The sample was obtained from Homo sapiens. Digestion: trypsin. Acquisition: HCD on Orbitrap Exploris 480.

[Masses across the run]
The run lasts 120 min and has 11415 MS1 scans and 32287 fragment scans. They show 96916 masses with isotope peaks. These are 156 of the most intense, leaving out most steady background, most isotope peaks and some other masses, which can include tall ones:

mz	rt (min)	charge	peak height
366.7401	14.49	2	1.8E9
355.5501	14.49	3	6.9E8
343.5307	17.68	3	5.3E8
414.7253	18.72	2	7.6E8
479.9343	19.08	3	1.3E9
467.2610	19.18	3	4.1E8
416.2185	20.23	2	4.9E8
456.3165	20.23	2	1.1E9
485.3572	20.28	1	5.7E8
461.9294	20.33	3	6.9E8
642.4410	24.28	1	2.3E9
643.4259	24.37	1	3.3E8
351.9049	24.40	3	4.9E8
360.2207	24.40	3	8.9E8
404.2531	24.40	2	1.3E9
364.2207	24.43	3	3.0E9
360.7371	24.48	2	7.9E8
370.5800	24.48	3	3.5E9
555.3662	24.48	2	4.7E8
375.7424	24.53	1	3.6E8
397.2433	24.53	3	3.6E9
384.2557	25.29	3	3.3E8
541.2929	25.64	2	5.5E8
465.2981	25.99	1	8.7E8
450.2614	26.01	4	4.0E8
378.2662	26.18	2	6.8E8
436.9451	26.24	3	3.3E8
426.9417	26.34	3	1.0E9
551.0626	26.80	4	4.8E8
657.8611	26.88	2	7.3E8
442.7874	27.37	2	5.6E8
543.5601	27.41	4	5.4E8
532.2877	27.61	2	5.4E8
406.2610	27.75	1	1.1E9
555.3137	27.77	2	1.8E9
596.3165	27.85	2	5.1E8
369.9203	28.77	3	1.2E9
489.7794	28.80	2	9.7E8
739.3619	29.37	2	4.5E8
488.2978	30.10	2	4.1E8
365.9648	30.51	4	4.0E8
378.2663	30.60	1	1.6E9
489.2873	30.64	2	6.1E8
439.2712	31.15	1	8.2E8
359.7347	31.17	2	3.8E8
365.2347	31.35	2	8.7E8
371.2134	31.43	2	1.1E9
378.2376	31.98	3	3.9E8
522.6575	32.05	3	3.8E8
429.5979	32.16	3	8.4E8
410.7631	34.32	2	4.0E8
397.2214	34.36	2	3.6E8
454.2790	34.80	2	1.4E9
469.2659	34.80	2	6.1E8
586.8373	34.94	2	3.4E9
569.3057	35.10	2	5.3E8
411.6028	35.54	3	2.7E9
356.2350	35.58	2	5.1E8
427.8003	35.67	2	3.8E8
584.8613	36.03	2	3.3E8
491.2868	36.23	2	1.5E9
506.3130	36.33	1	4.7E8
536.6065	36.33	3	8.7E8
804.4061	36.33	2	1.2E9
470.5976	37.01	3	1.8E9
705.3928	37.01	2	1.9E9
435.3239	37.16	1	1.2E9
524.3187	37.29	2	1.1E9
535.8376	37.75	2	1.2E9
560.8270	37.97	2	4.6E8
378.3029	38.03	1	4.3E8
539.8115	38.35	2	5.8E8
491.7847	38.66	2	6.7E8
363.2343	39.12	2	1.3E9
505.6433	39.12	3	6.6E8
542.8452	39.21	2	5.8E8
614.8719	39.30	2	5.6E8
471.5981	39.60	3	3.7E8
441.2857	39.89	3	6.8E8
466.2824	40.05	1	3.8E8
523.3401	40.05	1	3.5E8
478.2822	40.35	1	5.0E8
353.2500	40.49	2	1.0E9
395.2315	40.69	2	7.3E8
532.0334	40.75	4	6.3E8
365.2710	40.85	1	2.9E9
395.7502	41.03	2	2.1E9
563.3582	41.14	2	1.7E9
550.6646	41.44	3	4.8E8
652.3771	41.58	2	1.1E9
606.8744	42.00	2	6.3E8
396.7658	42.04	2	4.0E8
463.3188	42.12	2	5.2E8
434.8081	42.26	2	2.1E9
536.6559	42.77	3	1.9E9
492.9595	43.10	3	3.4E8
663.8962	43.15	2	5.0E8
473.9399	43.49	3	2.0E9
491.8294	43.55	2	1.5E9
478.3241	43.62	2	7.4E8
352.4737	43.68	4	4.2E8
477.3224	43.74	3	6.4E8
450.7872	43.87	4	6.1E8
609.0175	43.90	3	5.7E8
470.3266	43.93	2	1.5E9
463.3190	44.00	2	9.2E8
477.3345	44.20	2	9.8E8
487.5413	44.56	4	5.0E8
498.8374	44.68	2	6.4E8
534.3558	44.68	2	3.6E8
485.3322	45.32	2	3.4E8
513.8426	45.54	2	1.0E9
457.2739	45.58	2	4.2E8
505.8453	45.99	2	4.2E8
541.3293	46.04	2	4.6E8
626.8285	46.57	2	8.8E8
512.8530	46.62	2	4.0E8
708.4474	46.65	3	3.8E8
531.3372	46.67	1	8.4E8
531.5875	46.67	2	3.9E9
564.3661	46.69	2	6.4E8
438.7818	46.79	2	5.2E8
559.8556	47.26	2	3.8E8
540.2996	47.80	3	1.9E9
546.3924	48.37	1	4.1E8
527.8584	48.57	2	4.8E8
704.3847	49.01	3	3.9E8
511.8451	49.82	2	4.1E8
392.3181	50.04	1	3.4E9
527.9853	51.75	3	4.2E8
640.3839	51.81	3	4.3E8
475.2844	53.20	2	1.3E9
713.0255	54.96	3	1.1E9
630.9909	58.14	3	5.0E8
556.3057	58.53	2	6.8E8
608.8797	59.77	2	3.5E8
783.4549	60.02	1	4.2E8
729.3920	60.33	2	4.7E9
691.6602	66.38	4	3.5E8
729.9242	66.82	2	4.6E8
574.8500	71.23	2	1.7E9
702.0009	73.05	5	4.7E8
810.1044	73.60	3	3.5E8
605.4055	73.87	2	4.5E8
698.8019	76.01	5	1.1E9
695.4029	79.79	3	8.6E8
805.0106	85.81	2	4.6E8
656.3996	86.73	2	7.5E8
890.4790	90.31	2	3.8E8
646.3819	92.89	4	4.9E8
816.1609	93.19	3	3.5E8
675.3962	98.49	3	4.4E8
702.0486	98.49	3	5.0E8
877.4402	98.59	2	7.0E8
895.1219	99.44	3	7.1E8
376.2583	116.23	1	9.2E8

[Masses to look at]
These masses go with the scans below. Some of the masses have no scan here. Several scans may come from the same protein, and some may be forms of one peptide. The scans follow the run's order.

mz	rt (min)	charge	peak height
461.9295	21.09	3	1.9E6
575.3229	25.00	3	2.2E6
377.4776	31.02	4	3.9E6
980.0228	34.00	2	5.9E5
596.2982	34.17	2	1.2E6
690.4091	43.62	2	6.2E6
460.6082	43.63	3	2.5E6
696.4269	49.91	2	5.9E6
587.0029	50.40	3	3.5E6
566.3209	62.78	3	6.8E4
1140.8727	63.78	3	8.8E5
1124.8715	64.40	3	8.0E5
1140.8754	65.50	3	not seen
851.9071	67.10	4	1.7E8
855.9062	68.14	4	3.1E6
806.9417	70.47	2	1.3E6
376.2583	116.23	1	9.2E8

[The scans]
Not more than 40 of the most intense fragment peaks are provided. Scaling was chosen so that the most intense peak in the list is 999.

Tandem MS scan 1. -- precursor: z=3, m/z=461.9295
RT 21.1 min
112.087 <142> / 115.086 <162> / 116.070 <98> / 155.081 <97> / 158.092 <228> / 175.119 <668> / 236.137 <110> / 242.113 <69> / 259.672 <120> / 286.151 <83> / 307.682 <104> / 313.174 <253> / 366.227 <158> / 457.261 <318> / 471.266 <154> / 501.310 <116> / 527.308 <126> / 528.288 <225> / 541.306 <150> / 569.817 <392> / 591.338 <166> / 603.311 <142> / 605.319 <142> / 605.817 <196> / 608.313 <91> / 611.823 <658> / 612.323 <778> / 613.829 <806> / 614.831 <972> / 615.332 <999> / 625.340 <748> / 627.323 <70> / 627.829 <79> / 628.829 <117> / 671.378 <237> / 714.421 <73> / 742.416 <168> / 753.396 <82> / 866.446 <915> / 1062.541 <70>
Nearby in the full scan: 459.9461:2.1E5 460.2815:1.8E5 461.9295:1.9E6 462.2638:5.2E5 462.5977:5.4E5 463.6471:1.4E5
Matches: {"(+304.21)-GRP(+15.99)GAPGPAGAR": "90%"}
From: Collagen alpha-1(I) chain (COL1A1, P02452)
Peak assignments:
  175.119 y_1
  471.266 y_5
  236.137 y_5++
  528.288 y_6
  625.340 y_7
  313.174 y_7++
  753.396 y_9
  866.446 y_10
  259.672 b_2++
  457.261 b_7++
  541.306 b_9++
  569.817 b_10++
  158.092 y_1-NH3
  286.151 y_3-NH3
  608.313 y_7-NH3
  501.310 b_2-NH3
  307.682 b_3-NH3++
  671.378 b_4-NH3
  742.416 b_5-NH3
  155.081 int PG
  242.113 int P(+15.99)GA
  112.087 immonium R-NH3

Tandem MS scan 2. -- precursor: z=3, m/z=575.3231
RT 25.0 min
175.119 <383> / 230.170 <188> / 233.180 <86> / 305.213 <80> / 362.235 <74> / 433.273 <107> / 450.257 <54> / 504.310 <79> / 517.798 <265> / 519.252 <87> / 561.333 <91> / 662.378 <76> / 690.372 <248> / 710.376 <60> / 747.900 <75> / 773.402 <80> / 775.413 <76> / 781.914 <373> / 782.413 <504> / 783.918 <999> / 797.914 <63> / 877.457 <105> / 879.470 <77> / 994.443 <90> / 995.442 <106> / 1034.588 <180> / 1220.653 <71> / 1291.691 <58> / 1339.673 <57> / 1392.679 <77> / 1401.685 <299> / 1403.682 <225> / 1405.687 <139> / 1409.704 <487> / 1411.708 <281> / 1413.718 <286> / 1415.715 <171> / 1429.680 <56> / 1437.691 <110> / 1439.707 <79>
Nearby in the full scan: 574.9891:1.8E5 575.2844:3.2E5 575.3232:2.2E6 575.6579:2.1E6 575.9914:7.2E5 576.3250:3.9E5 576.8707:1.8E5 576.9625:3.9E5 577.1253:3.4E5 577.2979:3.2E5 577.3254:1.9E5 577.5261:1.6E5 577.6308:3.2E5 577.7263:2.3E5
Matches: {"(+304.21)-GAAGEP(+15.99)GK(+304.21)AGER": "70%"}
From: Collagen alpha-1(I) chain (COL1A1, P02452), if the peptide is right
Peak assignments:
  175.119 y_1
  1034.588 y_7
  517.798 y_7++
  1220.653 y_9
  1291.691 y_10
  362.235 b_1
  433.273 b_2
  504.310 b_3
  561.333 b_4
  690.372 b_5
  662.378 a_5
  305.213 tag ion

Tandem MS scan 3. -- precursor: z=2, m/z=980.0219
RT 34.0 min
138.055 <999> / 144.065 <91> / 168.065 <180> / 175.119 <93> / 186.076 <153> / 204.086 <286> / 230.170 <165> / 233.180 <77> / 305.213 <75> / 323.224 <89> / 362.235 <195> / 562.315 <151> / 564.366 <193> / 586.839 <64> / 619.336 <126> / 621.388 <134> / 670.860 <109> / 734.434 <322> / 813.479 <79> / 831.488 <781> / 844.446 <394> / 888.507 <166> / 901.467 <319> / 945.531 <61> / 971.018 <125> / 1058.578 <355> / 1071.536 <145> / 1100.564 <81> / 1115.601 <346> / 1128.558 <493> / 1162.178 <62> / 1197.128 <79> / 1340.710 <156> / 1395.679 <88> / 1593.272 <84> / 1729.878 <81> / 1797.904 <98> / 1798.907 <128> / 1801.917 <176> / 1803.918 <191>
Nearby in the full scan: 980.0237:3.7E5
Matches: {"(+304.21)-GP(+15.99)SGPQGP(+15.99)GGPP(+15.99)GP(+15.99)K(+304.21)": "75%"}
From: Collagen alpha-1(I) chain (COL1A1, P02452), if the peptide is right
Peak assignments:
  564.366 y_2
  621.388 y_3
  734.434 y_4
  831.488 y_5
  888.507 y_6
  945.531 y_7
  1058.578 y_8
  1115.601 y_9
  1340.710 y_11
  670.860 y_11++
  362.235 b_1
  562.315 b_3
  619.336 b_4
  844.446 b_6
  901.467 b_7
  1071.536 b_9
  1128.558 b_10
  1395.679 b_13
  1100.564 a_10
  971.018 p-H2O++
  305.213 tag ion

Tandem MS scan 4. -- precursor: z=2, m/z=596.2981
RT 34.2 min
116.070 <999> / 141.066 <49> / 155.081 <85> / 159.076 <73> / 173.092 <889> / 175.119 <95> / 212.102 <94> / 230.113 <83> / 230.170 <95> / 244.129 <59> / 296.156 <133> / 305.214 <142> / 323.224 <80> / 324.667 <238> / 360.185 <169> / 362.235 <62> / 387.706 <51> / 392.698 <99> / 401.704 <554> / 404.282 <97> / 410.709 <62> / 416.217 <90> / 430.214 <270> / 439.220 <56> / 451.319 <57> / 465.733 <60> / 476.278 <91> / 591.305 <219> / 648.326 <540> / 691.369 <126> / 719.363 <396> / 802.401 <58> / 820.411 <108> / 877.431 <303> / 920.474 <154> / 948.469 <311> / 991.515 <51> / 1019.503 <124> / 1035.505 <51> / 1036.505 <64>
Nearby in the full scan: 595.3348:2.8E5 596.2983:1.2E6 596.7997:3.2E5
Matches: {"(+304.21)-GNDGATGAAGP": "99%"}
From: Collagen alpha-1(I) chain (COL1A1, P02452)
Peak assignments:
  116.070 y_1
  173.092 y_2
  244.129 y_3
  362.235 b_1
  476.278 b_2
  591.305 b_3
  648.326 b_4
  719.363 b_5
  820.411 b_6
  877.431 b_7
  948.469 b_8
  1019.503 b_9
  155.081 y_2-H2O
  802.401 b_6-H2O
  691.369 a_5
  920.474 a_8
  991.515 a_9
  141.066 int TG-H2O
  159.076 int TG
  212.102 int GAT-H2O
  230.113 int GAT
  305.214 tag ion

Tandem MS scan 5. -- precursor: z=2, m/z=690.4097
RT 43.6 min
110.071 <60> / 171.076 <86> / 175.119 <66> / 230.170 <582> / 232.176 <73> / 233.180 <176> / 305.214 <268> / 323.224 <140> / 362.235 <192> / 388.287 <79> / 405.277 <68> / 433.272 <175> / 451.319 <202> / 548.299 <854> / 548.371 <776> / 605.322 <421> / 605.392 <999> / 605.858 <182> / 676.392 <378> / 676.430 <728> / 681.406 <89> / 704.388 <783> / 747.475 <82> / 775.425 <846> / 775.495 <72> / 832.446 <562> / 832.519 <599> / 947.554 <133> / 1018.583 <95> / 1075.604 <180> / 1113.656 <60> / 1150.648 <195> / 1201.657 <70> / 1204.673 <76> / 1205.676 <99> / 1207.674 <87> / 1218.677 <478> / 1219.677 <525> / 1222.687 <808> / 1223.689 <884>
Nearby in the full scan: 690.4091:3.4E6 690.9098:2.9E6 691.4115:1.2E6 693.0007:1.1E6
Matches: {"(+304.21)-GADGVAGPK(+304.21)": "99%"}
From: Collagen alpha-1(I) chain (COL1A1, P02452)
Peak assignments:
  451.319 y_1
  548.371 y_2
  605.392 y_3
  676.430 y_4
  775.495 y_5
  832.519 y_6
  947.554 y_7
  1018.583 y_8
  362.235 b_1
  433.272 b_2
  548.299 b_3
  605.322 b_4
  704.388 b_5
  775.425 b_6
  832.446 b_7
  405.277 a_2
  676.392 a_5
  681.406 p-H2O++
  305.214 tag ion

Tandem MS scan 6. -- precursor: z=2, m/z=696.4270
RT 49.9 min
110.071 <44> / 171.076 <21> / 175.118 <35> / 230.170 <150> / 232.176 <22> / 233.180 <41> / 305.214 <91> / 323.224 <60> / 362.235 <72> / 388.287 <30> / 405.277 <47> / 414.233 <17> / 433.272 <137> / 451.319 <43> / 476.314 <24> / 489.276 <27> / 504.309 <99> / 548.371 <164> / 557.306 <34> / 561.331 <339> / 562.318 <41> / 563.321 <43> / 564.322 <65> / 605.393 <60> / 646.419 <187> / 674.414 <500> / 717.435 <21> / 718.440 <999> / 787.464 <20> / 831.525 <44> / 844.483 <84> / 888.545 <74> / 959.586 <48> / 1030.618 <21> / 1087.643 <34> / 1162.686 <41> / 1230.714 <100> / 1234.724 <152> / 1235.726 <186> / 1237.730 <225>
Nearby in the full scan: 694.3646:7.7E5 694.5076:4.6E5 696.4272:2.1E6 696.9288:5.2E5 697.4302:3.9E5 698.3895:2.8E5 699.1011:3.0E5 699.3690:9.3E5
Matches: {"(+304.21)-GAAGLP(+15.99)GPK(+304.21)": "90%"}
From: Collagen alpha-1(I) chain (COL1A1, P02452)
Peak assignments:
  451.319 y_1
  548.371 y_2
  605.393 y_3
  718.440 y_4
  831.525 y_5
  888.545 y_6
  959.586 y_7
  1030.618 y_8
  362.235 b_1
  433.272 b_2
  504.309 b_3
  561.331 b_4
  674.414 b_5
  787.464 b_6
  844.483 b_7
  405.277 a_2
  476.314 a_3
  646.419 a_5
  171.076 int P(+15.99)G
  305.214 tag ion

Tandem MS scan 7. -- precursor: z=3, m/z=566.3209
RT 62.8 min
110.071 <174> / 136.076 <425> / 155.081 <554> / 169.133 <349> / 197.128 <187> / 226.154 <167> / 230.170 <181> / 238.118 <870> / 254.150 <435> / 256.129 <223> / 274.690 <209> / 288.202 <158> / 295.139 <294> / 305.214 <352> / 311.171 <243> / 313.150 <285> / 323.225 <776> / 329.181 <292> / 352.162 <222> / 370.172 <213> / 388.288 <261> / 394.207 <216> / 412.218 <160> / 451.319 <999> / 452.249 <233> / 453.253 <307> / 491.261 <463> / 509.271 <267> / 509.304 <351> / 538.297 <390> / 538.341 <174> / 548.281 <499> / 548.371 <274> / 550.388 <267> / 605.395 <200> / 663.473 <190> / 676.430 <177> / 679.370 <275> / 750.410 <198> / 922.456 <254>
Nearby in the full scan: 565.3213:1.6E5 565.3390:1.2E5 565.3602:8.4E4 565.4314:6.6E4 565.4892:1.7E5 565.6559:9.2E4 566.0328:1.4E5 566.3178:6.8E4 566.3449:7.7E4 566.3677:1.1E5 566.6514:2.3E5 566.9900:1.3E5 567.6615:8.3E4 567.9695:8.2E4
Against scan 5, the neutral mass is about 317.14 Da heavier. Recurring here: that scan's y_1, y_2, y_3 and y_4. Shifted by that mass: that scan's b_1 to 679.370 (b_4 here), b_2 to 750.410 (b_5 here), b_4 to 922.456 (b_7 here).
Matches: {"(+304.21)-GFP(+15.99)GADGVAGPK(+304.21)": "75%"}
From: Collagen alpha-1(I) chain (COL1A1, P02452), if the peptide is right
Peak assignments:
  451.319 y_1
  548.371 y_2
  274.690 y_2++
  605.395 y_3
  676.430 y_4
  509.304 b_2
  679.370 b_4
  750.410 b_5
  922.456 b_7
  305.214 tag ion

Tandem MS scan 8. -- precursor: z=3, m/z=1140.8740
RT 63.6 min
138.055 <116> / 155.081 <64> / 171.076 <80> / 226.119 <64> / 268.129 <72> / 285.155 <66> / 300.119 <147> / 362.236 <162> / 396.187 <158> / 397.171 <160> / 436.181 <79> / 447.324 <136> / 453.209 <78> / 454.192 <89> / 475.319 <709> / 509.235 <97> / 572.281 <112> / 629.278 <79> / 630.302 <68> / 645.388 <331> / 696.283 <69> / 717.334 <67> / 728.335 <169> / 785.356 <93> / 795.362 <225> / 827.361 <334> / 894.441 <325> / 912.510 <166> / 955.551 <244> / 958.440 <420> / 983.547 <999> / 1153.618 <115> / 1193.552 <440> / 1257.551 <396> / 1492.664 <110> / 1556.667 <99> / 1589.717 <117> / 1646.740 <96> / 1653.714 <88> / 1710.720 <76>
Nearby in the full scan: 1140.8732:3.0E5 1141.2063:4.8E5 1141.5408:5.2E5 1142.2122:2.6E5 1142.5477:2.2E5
Matches: {"(+304.21)-GLP(+15.99)GPP(+15.99)GAP(+15.99)GPQGFQGPP(+15.99)GEP(+15.99)GEP(+15.99)GASGPM(+15.99)GPR": "25%", "(+304.21)-GLP(+15.99)GPP(+15.99)GAP(+15.99)GPQGFQGPP(+15.99)GEP(+15.99)GEP(+15.99)GASGP(+15.99)MGPR": "5%", "(+304.21)-GLP(+15.99)GPP(+15.99)GAP(+15.99)GPQGFQGPP(+15.99)GEP(+15.99)GEP(+15.99)GASGPMGP(+15.99)R": "5%"}
From: Collagen alpha-1(I) chain (COL1A1, P02452), if the peptide is right
Peak assignments for the first candidate:
  630.302 y_6
  717.334 y_7
  958.440 y_10
  1257.551 y_13
  629.278 y_13++
  1556.667 y_16
  1653.714 y_17
  827.361 y_17++
  362.236 b_1
  475.319 b_2
  645.388 b_4
  912.510 b_7
  983.547 b_8
  1153.618 b_10
  894.441 y_10-CH4SO
  1193.552 y_13-CH4SO
  1492.664 y_16-CH4SO
  1589.717 y_17-CH4SO
  795.362 y_17-CH4SO++
  1646.740 y_18-CH4SO
  447.324 a_2
  955.551 a_8
  155.081 int GP
  171.076 int P(+15.99)G
  226.119 int PQ
  268.129 int P(+15.99)GP
  300.119 int P(+15.99)GE
  396.187 int P(+15.99)GPQ
  397.171 int PP(+15.99)GE
  453.209 int P(+15.99)GPQG
  509.235 int P(+15.99)GPP(+15.99)GA

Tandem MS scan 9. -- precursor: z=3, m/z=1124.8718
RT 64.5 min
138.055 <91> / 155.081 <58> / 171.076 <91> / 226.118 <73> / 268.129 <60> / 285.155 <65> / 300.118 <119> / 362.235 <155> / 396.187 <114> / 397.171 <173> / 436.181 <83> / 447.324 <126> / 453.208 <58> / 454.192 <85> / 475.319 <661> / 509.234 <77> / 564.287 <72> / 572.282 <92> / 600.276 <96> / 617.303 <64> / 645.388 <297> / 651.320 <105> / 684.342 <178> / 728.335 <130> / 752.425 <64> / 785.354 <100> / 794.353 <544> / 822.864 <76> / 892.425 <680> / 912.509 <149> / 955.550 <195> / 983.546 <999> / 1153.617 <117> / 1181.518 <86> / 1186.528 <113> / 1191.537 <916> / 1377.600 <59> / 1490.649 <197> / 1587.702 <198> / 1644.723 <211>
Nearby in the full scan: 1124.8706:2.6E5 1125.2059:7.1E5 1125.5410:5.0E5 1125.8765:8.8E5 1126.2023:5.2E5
Matches: {"(+304.21)-GLP(+15.99)GPP(+15.99)GAP(+15.99)GPQGFQGPPGEPGEP(+15.99)GASGPMGPR": "10%", "(+304.21)-GLP(+15.99)GPP(+15.99)GAP(+15.99)GPQGFQGPPGEP(+15.99)GEPGASGPMGPR": "10%", "(+304.21)-GLP(+15.99)GPP(+15.99)GAP(+15.99)GPQGFQGPP(+15.99)GEPGEPGASGPMGPR": "10%"}
From: Collagen alpha-1(I) chain (COL1A1, P02452), if the peptide is right
Peak assignments for the first candidate:
  362.235 b_1
  475.319 b_2
  645.388 b_4
  912.509 b_7
  983.546 b_8
  1153.617 b_10
  1186.528 y_25-H2O++
  447.324 a_2
  955.550 a_8
  155.081 int GP
  171.076 int P(+15.99)G
  226.118 int PQ
  268.129 int P(+15.99)GP
  300.118 int GEP(+15.99)
  396.187 int P(+15.99)GPQ
  397.171 int PGEP(+15.99)
  453.208 int P(+15.99)GPQG
  454.192 int PGEP(+15.99)G
  509.234 int P(+15.99)GPP(+15.99)GA
  600.276 int P(+15.99)GPQGF

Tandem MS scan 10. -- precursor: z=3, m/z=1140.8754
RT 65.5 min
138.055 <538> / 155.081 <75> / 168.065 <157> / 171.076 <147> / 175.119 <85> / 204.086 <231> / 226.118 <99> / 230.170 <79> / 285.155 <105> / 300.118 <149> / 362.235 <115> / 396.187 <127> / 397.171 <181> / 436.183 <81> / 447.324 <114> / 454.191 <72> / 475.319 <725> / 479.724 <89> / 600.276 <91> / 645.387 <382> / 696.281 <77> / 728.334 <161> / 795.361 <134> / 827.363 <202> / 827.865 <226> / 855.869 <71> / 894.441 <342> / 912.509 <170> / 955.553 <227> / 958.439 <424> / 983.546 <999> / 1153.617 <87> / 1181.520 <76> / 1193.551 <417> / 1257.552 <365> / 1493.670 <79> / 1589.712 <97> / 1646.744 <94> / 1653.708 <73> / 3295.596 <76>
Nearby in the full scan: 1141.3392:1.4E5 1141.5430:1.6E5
Matches: {"(+304.21)-GLP(+15.99)GPP(+15.99)GAP(+15.99)GPQGFQGPP(+15.99)GEP(+15.99)GEP(+15.99)GASGPM(+15.99)GPR": "20%", "(+304.21)-GLP(+15.99)GPP(+15.99)GAP(+15.99)GPQGFQGPP(+15.99)GEP(+15.99)GEP(+15.99)GASGP(+15.99)MGPR": "5%", "(+304.21)-GLP(+15.99)GPP(+15.99)GAP(+15.99)GPQGFQGPP(+15.99)GEP(+15.99)GEP(+15.99)GASGPMGP(+15.99)R": "5%"}
From: Collagen alpha-1(I) chain (COL1A1, P02452), if the peptide is right
Peak assignments for the first candidate:
  175.119 y_1
  958.439 y_10
  479.724 y_10++
  1257.552 y_13
  1653.708 y_17
  827.363 y_17++
  855.869 y_18++
  362.235 b_1
  475.319 b_2
  645.387 b_4
  912.509 b_7
  983.546 b_8
  1153.617 b_10
  894.441 y_10-CH4SO
  1193.551 y_13-CH4SO
  1589.712 y_17-CH4SO
  795.361 y_17-CH4SO++
  1646.744 y_18-CH4SO
  447.324 a_2
  955.553 a_8
  155.081 int GP
  171.076 int P(+15.99)G
  226.118 int PQ
  300.118 int P(+15.99)GE
  396.187 int P(+15.99)GPQ
  397.171 int PP(+15.99)GE
  600.276 int P(+15.99)GPQGF
  827.865 y_17++ isotope

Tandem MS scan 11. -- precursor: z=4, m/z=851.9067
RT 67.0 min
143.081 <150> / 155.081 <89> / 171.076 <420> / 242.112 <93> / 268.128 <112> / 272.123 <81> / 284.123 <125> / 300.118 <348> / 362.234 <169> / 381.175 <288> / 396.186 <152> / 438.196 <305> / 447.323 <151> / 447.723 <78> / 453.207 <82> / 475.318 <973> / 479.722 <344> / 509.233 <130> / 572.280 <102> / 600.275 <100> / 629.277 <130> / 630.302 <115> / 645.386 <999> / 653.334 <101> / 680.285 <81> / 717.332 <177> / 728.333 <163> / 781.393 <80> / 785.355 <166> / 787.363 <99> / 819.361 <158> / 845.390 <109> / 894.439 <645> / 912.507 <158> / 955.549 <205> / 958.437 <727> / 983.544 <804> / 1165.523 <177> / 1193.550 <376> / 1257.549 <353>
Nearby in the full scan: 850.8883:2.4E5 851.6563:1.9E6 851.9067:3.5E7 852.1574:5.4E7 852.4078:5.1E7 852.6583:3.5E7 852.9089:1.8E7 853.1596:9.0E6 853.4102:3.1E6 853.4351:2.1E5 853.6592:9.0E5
Matches: {"(+304.21)-GLP(+15.99)GPP(+15.99)GAP(+15.99)GPQGFQGPPGEP(+15.99)GEP(+15.99)GASGPM(+15.99)GPR": "30%"}
From: Collagen alpha-1(I) chain (COL1A1, P02452), if the peptide is right
Peak assignments:
  630.302 y_6
  717.332 y_7
  845.390 y_9
  958.437 y_10
  479.722 y_10++
  1257.549 y_13
  629.277 y_13++
  819.361 y_17++
  362.234 b_1
  475.318 b_2
  645.386 b_4
  912.507 b_7
  983.544 b_8
  653.334 y_7-CH4SO
  781.393 y_9-CH4SO
  894.439 y_10-CH4SO
  447.723 y_10-CH4SO++
  1193.550 y_13-CH4SO
  787.363 y_17-CH4SO++
  447.323 a_2
  955.549 a_8
  143.081 int P(+15.99)G-CO
  155.081 int GP
  171.076 int P(+15.99)G
  242.112 int P(+15.99)GA
  268.128 int P(+15.99)GP
  284.123 int PGE
  300.118 int GEP(+15.99)
  381.175 int P(+15.99)GPP(+15.99)
  396.186 int P(+15.99)GPQ
  438.196 int P(+15.99)GPP(+15.99)G
  453.207 int P(+15.99)GPQG
  509.233 int P(+15.99)GPP(+15.99)GA
  600.275 int P(+15.99)GPQGF

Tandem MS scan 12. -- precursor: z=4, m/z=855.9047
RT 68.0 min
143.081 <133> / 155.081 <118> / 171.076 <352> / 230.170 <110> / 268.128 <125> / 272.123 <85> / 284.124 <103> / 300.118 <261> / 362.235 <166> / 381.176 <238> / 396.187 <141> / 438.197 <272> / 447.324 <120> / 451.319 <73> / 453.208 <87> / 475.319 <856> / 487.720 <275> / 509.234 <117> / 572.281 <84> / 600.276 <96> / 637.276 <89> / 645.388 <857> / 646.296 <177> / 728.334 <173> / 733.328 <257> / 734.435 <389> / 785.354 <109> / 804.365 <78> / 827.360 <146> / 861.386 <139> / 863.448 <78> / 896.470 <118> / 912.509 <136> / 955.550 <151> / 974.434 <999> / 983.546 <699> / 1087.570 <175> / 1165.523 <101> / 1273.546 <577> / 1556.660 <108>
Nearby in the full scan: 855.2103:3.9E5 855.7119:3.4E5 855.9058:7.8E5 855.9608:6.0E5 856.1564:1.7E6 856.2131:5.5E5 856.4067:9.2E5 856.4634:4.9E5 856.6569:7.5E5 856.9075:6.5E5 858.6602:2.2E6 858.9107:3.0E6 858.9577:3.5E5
Matches: {"(+304.21)-GLP(+15.99)GPP(+15.99)GAP(+15.99)GPQGFQGPPGEP(+15.99)GEP(+15.99)GASGP(+15.99)M(+15.99)GPR": "15%", "(+304.21)-GLP(+15.99)GPP(+15.99)GAP(+15.99)GPQGFQGPPGEP(+15.99)GEP(+15.99)GASGPM(+15.99)GP(+15.99)R": "15%"}
From: Collagen alpha-1(I) chain (COL1A1, P02452), if the peptide is right
Peak assignments for the first candidate:
  646.296 y_6
  733.328 y_7
  804.365 y_8
  861.386 y_9
  974.434 y_10
  487.720 y_10++
  1273.546 y_13
  637.276 y_13++
  1556.660 y_16
  827.360 y_17++
  362.235 b_1
  475.319 b_2
  645.388 b_4
  912.509 b_7
  983.546 b_8
  447.324 a_2
  955.550 a_8
  143.081 int P(+15.99)G-CO
  155.081 int GP
  171.076 int P(+15.99)G
  268.128 int P(+15.99)GP
  284.124 int PGE
  300.118 int GEP(+15.99)
  381.176 int P(+15.99)GPP(+15.99)
  396.187 int P(+15.99)GPQ
  438.197 int P(+15.99)GPP(+15.99)G
  453.208 int P(+15.99)GPQG
  509.234 int P(+15.99)GPP(+15.99)GA
  600.276 int P(+15.99)GPQGF

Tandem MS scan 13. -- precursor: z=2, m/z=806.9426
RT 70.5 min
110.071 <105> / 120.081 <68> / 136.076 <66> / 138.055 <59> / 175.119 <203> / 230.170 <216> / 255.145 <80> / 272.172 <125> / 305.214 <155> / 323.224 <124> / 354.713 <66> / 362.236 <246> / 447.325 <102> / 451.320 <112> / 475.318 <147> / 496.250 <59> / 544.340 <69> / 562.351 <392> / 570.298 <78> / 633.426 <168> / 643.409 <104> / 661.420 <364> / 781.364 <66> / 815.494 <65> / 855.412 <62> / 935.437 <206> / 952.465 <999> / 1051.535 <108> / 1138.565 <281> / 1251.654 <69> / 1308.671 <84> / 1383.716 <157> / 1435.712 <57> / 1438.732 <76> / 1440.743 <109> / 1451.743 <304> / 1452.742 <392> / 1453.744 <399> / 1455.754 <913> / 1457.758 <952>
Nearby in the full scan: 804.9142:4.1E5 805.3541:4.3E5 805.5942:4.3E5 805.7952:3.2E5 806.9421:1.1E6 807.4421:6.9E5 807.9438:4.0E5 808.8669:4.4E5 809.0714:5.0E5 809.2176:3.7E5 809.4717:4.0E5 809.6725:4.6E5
Matches: {"(+304.21)-GISVPGPMGPSGPR": "99%"}
From: Collagen alpha-1(I) chain (COL1A1, P02452)
Peak assignments:
  175.119 y_1
  272.172 y_2
  570.298 y_6
  855.412 y_9
  952.465 y_10
  1051.535 y_11
  1138.565 y_12
  1251.654 y_13
  362.236 b_1
  475.318 b_2
  562.351 b_3
  661.420 b_4
  815.494 b_6
  255.145 y_2-NH3
  496.250 y_5-NH3
  781.364 y_8-NH3
  935.437 y_10-NH3
  544.340 b_3-H2O
  643.409 b_4-H2O
  447.325 a_2
  633.426 a_4
  305.214 tag ion

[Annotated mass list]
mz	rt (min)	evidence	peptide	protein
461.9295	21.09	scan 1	(+304.21)-GRP(+15.99)GAPGPAGAR	COL1A1
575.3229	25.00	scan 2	(+304.21)-GAAGEP(+15.99)GK(+304.21)AGER (uncertain)	COL1A1, if the peptide is right
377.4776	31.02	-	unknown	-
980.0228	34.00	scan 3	(+304.21)-GP(+15.99)SGPQGP(+15.99)GGPP(+15.99)GP(+15.99)K(+304.21) (uncertain)	COL1A1, if the peptide is right
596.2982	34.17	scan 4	(+304.21)-GNDGATGAAGP	COL1A1
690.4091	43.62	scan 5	(+304.21)-GADGVAGPK(+304.21)	COL1A1
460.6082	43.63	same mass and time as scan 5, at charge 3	(+304.21)-GADGVAGPK(+304.21)	COL1A1
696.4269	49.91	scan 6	(+304.21)-GAAGLP(+15.99)GPK(+304.21)	COL1A1
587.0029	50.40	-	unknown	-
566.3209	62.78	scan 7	(+304.21)-GFP(+15.99)GADGVAGPK(+304.21) (uncertain)	COL1A1, if the peptide is right
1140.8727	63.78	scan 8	(+304.21)-GLP(+15.99)GPP(+15.99)GAP(+15.99)GPQGFQGPP(+15.99)GEP(+15.99)GEP(+15.99)GASGPM(+15.99)GPR (only a guess)	COL1A1, if the peptide is right
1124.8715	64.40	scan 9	(+304.21)-GLP(+15.99)GPP(+15.99)GAP(+15.99)GPQGFQGPPGEPGEP(+15.99)GASGPMGPR (only a guess)	COL1A1, if the peptide is right
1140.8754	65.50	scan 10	(+304.21)-GLP(+15.99)GPP(+15.99)GAP(+15.99)GPQGFQGPP(+15.99)GEP(+15.99)GEP(+15.99)GASGPM(+15.99)GPR (only a guess)	COL1A1, if the peptide is right
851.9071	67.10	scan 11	(+304.21)-GLP(+15.99)GPP(+15.99)GAP(+15.99)GPQGFQGPPGEP(+15.99)GEP(+15.99)GASGPM(+15.99)GPR (only a guess)	COL1A1, if the peptide is right
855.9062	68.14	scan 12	(+304.21)-GLP(+15.99)GPP(+15.99)GAP(+15.99)GPQGFQGPPGEP(+15.99)GEP(+15.99)GASGP(+15.99)M(+15.99)GPR (only a guess)	COL1A1, if the peptide is right
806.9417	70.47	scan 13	(+304.21)-GISVPGPMGPSGPR	COL1A1
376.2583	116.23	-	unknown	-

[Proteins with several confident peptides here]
- Scans 1, 4, 5, 6 and 13: 5 peptides of Collagen alpha-1(I) chain (COL1A1, P02452). These scans cover residues 174-187, 311-333, 497-505 and 734-742 of its 1464 residues. Scans 2, 3, 7, 8, 9, 10, 11 and 12 may belong here too.